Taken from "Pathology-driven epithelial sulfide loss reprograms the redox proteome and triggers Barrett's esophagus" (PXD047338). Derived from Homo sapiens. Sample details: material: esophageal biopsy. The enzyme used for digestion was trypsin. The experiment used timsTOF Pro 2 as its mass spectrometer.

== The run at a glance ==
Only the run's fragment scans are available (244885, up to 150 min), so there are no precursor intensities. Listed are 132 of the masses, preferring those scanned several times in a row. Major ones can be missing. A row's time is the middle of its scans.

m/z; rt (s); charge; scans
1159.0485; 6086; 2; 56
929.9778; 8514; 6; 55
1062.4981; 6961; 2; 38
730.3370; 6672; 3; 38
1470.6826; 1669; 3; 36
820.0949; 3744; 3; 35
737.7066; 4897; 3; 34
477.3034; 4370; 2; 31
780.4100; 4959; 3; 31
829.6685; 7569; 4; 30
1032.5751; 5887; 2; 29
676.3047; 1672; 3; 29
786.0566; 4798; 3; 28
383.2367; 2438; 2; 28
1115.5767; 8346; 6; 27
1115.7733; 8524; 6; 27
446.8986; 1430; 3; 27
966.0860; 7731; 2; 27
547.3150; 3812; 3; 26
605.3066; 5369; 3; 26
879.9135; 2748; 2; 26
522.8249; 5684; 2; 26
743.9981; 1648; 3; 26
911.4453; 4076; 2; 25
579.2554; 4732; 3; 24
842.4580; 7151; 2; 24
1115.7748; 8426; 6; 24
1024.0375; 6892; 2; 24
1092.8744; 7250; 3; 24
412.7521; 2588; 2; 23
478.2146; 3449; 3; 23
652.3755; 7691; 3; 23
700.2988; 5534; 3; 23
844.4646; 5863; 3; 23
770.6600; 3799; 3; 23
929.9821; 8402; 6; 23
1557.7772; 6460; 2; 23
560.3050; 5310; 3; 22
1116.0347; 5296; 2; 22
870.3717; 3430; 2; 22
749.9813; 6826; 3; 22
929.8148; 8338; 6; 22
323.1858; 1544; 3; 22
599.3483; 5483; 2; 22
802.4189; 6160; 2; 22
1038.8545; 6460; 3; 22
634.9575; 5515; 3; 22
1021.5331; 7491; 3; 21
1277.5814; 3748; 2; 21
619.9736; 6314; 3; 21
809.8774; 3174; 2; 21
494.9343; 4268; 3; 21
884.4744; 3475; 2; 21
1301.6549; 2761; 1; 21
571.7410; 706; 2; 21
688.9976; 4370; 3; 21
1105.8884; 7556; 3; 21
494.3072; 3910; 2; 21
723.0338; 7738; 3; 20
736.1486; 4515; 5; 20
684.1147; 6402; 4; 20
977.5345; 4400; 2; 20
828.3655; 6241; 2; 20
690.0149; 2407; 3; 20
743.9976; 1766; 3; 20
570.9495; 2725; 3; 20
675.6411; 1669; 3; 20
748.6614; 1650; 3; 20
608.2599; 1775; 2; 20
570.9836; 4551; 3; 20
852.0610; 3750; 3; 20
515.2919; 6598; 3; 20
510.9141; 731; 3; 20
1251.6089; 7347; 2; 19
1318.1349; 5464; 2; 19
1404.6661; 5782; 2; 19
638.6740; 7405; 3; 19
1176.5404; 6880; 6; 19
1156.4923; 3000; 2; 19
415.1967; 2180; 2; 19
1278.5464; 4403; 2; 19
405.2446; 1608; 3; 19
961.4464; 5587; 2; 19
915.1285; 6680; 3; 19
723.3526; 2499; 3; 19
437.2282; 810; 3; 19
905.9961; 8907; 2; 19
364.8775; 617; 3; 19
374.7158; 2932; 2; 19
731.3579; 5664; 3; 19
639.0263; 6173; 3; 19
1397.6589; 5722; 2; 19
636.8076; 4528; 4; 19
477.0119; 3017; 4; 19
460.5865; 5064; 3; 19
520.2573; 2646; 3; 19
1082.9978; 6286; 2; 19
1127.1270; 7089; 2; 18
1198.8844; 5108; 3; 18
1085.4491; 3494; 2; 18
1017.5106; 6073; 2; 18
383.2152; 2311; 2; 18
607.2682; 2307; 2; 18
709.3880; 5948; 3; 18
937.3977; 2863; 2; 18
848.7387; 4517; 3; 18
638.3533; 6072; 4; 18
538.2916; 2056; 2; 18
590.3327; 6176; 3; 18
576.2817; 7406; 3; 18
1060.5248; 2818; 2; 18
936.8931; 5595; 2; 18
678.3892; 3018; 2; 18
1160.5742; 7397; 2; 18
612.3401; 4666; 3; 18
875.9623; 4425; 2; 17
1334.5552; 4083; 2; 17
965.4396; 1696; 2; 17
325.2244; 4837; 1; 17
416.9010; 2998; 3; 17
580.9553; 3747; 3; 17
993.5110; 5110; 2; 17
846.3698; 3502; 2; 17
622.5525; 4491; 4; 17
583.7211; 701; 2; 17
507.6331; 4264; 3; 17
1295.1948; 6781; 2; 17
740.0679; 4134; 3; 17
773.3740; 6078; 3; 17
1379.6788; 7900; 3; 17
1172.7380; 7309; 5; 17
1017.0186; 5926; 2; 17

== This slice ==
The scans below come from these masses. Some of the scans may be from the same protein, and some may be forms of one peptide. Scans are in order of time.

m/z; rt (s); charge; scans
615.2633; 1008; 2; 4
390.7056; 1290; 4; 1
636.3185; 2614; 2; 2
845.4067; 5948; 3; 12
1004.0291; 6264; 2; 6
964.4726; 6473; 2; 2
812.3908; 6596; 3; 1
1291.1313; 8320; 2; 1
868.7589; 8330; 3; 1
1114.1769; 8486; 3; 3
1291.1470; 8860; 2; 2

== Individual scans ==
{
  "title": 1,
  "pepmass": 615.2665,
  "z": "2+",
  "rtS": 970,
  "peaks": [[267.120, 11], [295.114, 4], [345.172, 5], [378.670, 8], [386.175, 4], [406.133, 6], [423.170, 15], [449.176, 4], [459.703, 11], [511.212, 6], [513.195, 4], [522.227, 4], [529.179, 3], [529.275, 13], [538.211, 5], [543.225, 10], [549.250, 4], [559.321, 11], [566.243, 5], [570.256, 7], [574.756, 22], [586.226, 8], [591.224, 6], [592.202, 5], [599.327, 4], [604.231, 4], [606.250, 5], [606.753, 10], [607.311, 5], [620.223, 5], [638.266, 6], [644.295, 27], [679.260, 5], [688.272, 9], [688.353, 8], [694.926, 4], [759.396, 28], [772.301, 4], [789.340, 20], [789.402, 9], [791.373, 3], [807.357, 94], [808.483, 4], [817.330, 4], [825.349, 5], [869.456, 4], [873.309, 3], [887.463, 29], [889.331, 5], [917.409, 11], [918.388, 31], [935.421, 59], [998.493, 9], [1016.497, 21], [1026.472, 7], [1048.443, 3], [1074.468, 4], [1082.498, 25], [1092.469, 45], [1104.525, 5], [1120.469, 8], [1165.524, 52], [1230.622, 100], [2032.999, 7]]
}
Peptide matches:
#1 M[+15.9949]FQYDSTHGK (secure, 99%)
Fragment matches:
mz,ion
529.275,y5
644.295,y6
807.357,y7
935.421,y8
1082.498,y9
295.114,b2
423.170,b3
586.226,b4
889.331,b7
789.340,y7-H2O
917.409,y8-H2O
918.388,y8-NH3
459.703,y8-NH3^2
267.120,a2
606.250,prec-H2O^2
606.753,prec-NH3^2

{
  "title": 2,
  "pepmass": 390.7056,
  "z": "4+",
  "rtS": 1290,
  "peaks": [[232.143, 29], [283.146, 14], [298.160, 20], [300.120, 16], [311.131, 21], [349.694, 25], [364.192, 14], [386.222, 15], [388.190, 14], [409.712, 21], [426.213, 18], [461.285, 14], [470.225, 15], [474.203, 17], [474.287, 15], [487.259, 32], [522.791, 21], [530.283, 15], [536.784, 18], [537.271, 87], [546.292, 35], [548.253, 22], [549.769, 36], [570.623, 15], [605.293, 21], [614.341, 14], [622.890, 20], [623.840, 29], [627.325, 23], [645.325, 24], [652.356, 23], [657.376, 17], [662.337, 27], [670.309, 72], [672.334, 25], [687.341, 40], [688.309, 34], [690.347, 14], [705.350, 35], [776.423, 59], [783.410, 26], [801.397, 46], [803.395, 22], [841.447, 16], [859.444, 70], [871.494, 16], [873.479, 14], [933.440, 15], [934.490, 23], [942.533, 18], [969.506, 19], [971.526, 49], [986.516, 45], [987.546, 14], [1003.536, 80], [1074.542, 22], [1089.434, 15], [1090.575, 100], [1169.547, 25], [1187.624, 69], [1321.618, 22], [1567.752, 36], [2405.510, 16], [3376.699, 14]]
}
Peptide matches:
#1 TVDGPSGKLW[+15.9949]RDGR (uncertain, 40%)
#2 none of these (uncertain, 60%)
Fragment matches:
mz,ion
232.143,y2
705.350,y5
409.712,y6^2
1003.536,y8
1090.575,y9
364.192,y9^3
1187.624,y10
470.225,b5
687.341,y5-H2O
688.309,y5-NH3
801.397,y6-NH3
986.516,y8-NH3
536.784,y9-H2O^2
537.271,y9-NH3^2

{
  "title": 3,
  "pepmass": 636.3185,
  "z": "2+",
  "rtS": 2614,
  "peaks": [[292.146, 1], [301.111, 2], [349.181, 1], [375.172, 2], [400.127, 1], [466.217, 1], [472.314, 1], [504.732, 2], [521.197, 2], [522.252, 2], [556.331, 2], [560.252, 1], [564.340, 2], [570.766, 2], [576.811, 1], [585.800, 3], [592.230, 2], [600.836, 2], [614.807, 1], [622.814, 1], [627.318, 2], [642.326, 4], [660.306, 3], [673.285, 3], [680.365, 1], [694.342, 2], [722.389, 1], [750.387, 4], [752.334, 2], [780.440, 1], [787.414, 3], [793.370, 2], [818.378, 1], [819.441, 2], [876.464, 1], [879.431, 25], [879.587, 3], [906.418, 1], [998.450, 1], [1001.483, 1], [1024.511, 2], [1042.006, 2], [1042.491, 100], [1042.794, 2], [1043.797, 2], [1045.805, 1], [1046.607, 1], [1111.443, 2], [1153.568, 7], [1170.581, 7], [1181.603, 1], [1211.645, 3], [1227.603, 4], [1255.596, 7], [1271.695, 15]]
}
Peptide matches:
#1 TYKESRNAFR (probable, 90%)
Fragment matches:
mz,ion
750.387,y6
1170.581,y9
585.800,y9^2
522.252,b4
879.431,b7
1153.568,y9-NH3
627.318,prec-H2O^2

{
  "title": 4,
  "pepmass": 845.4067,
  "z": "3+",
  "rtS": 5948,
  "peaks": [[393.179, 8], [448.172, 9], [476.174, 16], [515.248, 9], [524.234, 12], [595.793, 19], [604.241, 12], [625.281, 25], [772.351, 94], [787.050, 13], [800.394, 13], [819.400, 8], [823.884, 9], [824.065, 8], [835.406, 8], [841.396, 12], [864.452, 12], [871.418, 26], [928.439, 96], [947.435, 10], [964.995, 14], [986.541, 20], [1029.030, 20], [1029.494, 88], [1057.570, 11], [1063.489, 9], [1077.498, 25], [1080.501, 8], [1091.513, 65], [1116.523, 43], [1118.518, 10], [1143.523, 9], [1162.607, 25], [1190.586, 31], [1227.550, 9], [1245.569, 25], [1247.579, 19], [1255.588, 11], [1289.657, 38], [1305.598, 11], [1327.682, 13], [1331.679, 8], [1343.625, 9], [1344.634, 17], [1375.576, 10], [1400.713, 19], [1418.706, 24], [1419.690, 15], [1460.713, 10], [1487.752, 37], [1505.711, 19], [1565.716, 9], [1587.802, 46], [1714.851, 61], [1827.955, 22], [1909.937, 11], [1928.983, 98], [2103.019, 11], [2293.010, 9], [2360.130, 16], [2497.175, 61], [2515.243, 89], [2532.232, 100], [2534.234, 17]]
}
Peptide matches:
#1 IKWGDAGAEYVVESTGVFTTM[+15.9949]EK (secure, 99%)
Fragment matches:
mz,ion
524.234,y4
625.281,y5
772.351,y6
871.418,y7
1029.494,y9
515.248,y9^2
1116.523,y10
1245.569,y11
1344.634,y12
2293.010,y21
928.439,b9
1091.513,b10
1190.586,b11
595.793,b11^2
1289.657,b12
1418.706,b13
1505.711,b14
1909.937,b18
1227.550,y11-H2O
823.884,b16-NH3^2

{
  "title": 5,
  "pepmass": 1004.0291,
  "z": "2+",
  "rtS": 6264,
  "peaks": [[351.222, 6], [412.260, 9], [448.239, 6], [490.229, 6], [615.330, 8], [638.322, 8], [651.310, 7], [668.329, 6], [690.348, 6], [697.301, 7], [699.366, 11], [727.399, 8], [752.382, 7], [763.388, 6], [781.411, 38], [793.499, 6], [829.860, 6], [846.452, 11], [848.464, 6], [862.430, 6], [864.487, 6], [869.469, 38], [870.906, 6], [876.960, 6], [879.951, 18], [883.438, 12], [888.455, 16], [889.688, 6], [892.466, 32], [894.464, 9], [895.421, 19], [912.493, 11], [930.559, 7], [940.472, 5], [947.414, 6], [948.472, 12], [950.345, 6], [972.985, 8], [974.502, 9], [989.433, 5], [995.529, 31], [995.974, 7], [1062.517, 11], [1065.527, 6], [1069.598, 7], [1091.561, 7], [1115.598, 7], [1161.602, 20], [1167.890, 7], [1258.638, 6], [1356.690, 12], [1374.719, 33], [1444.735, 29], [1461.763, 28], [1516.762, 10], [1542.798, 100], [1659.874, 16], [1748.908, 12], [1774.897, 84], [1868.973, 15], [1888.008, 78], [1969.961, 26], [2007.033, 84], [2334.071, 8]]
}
Peptide matches:
#1 LTGM[+15.9949]AFRVPTANVSVVDLT (secure, 99%)
Fragment matches:
mz,ion
846.452,y8
1115.598,y11
490.229,b5
892.466,b8
1161.602,b11
638.322,b12^2
1374.719,b13
1461.763,b14
1659.874,b16
1774.897,b17
1888.008,b18
615.330,y6-H2O
888.455,y17-NH3^2
1258.638,b12-NH3
1356.690,b13-H2O
1444.735,b14-NH3
1542.798,b15-H2O
995.529,prec-NH3^2

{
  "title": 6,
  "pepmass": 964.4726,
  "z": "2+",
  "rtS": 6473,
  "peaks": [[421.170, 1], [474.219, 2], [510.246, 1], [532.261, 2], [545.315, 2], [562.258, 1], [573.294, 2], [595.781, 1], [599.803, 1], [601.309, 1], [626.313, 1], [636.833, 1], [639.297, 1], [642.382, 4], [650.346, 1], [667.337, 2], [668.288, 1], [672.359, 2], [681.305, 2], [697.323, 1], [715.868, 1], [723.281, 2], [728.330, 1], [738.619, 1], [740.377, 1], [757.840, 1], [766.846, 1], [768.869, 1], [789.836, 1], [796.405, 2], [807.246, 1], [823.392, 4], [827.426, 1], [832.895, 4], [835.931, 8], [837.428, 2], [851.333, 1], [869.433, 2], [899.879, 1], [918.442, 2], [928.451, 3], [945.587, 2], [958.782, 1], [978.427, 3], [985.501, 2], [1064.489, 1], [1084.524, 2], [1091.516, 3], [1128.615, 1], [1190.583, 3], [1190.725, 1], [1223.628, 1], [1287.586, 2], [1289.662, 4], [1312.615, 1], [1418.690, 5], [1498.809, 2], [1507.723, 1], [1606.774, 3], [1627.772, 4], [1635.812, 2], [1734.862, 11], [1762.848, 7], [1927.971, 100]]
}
Compared with scan 4, this peptide measures about 606.27 Da lighter. The peaks in common include scan 4's b9, b10, b11, b12 and b13. Shifted by that mass: scan 4's y11 to 639.297 (y6 here).
Peptide matches:
#1 IKWGDAGAEYVVESTGVF (probable, 90%)
Fragment matches:
mz,ion
639.297,y6
837.428,y8
928.451,b9
1091.516,b10
1190.583,b11
1289.662,b12
1418.690,b13
1606.774,b15
1762.848,b17
823.392,b16-H2O^2
1734.862,a17

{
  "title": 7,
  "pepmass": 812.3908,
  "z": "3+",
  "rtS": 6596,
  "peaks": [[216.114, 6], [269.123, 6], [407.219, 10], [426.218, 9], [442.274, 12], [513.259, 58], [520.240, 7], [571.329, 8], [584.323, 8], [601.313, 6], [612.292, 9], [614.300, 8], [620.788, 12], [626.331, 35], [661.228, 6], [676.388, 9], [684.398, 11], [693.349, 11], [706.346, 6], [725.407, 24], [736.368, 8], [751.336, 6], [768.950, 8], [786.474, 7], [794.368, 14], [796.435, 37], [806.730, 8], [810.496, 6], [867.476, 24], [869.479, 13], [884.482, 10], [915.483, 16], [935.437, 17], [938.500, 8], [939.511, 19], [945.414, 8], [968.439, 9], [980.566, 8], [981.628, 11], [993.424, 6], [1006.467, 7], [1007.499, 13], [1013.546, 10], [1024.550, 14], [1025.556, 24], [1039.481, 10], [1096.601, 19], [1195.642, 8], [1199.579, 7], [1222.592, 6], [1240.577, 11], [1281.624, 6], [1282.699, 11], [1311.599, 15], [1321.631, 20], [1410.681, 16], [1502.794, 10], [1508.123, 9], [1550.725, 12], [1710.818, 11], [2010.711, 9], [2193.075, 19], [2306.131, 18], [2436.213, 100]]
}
Peptide matches: no peptide assigned

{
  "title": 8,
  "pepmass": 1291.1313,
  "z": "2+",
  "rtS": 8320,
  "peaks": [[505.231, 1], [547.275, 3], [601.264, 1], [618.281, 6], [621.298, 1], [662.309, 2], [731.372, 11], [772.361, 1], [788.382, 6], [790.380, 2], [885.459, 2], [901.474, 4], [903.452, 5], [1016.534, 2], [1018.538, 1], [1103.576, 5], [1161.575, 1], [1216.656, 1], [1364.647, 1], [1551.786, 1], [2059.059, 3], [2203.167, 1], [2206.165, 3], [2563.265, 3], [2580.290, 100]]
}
Peptide matches:
#1 NDFQLIGIQDGYLSLLQDSGEVR at M+1 (probable, 85%)
#2 NDFQLIGIQ[+0.9840]DGYLSLLQDSGEVR (outside chance, 5%)
Fragment matches (first sequence):
mz,ion
547.275,y5
662.309,y6
790.380,y7
903.452,y8
1016.534,y9
1103.576,y10
1216.656,y11
1551.786,y14
618.281,b5
731.372,b6
788.382,b7
901.474,b8
1364.647,b12
772.361,y7-H2O
885.459,y8-H2O
2059.059,y19-NH3
601.264,b5-NH3
2580.290,prec

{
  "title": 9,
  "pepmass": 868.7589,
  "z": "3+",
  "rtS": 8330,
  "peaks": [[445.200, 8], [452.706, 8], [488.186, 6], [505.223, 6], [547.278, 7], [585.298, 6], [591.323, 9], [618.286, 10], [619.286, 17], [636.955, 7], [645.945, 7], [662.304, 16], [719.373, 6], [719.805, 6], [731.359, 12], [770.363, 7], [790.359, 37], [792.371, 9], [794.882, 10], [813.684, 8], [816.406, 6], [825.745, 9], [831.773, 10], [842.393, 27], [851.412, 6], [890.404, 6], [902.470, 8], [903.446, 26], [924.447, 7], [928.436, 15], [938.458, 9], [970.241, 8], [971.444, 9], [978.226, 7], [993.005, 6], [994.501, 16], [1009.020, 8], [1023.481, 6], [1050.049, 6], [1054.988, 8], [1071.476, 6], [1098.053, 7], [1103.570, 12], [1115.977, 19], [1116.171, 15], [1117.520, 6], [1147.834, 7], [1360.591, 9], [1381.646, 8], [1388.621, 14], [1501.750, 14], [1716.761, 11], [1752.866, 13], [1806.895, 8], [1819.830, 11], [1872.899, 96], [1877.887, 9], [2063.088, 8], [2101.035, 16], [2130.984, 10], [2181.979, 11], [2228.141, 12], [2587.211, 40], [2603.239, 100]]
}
Peptide matches:
#1 NDFQLIGIQDGYLSLLQDSGEVR, carrying an aluminium ion in place of three protons (+23.958 Da) at an undetermined site (uncertain, 40%)
#2 none of these (uncertain, 60%)
Fragment matches:
mz,ion
547.278,y5
662.304,y6
790.359,y7
903.446,y8
1103.570,y10
2228.141,y20
618.286,b5
731.359,b6
1388.621,b12
928.436,y17-H2O^2
488.186,b4-NH3
770.363,b7-H2O

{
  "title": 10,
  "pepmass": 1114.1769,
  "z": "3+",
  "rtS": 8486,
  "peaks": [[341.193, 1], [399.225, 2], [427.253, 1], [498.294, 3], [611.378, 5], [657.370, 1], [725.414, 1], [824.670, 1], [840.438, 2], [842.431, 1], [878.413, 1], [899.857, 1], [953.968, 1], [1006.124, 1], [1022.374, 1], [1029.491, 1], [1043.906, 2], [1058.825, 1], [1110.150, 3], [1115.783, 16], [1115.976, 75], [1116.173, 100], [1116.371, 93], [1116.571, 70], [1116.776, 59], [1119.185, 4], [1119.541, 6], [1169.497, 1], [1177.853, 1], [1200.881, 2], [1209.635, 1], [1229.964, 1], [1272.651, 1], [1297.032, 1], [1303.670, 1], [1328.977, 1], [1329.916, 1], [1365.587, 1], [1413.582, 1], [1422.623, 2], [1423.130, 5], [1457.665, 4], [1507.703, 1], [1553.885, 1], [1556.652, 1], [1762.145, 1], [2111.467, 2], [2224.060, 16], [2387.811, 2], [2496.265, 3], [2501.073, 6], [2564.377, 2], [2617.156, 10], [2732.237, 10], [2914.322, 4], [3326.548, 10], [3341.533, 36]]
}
Peptide matches:
#1 VDIVAINDPFIDLNYM[+15.9949]VYM[+15.9949]FQYDSTHGK (uncertain, 60%)
#2 none of these (uncertain, 40%)
Fragment matches:
mz,ion
341.193,y3
2501.073,y20
1365.587,y22^2
2914.322,y24
1457.665,y24^2
427.253,b4
498.294,b5
611.378,b6
725.414,b7
840.438,b8

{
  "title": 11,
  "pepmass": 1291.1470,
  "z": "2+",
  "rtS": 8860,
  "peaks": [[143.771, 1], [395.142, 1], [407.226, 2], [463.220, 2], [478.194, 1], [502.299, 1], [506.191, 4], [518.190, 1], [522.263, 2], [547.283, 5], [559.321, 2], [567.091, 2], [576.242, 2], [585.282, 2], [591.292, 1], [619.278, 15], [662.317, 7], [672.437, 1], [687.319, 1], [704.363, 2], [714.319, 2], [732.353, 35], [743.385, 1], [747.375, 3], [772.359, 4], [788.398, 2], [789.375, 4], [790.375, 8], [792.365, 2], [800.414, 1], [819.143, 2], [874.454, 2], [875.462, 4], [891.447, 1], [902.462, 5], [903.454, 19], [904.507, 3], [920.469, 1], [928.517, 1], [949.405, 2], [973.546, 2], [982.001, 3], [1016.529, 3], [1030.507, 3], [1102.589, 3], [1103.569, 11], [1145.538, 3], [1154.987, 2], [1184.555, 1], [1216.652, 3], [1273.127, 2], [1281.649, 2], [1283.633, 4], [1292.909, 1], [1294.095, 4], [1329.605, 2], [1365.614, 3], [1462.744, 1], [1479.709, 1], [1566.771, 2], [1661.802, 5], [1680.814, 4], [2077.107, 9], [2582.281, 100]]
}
Peptide matches:
#1 N[+0.9840]DFQLIGIQDGYLSLLQDSGEVR (secure, 98%)
Fragment matches:
mz,ion
547.283,y5
662.317,y6
790.375,y7
903.454,y8
1016.529,y9
1103.569,y10
1216.652,y11
982.001,y18^2
1102.589,y20^2
506.191,b4
619.278,b5
732.353,b6
789.375,b7
902.462,b8
1030.507,b9
1145.538,b10
1365.614,b12
772.359,b7-NH3
1184.555,b11-H2O
1661.802,b15-NH3
478.194,a4
704.363,a6
502.299,int(FQLI)

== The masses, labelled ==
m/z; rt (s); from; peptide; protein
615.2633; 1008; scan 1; M[+15.9949]FQYDSTHGK; GAPDH
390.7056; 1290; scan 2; TVDGPSGKLW[+15.9949]RDGR (only a guess); GAPDH, if the peptide is right
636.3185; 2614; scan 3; TYKESRNAFR; MME
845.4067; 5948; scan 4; IKWGDAGAEYVVESTGVFTTM[+15.9949]EK; GAPDH
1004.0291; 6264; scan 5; LTGM[+15.9949]AFRVPTANVSVVDLT; GAPDH
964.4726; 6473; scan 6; IKWGDAGAEYVVESTGVF; GAPDH
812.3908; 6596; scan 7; unlabelled; -
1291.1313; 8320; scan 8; NDFQLIGIQDGYLSLLQDSGEVR at M+1; EIF5A
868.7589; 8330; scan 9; NDFQLIGIQDGYLSLLQDSGEVR, carrying an aluminium ion in place of three protons (+23.958 Da) at an undetermined site (only a guess); EIF5A, if the peptide is right
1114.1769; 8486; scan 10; VDIVAINDPFIDLNYM[+15.9949]VYM[+15.9949]FQYDSTHGK (uncertain); GAPDH, if the peptide is right
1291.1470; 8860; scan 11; N[+0.9840]DFQLIGIQDGYLSLLQDSGEVR; EIF5A

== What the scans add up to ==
- Scans 1, 4, 5 and 6: 4 peptides of Glyceraldehyde-3-phosphate dehydrogenase (GAPDH, P04406). These scans cover residues 46-55, 85-107 and 228-246 of its 335 residues. Scans 2 and 10 may belong here too.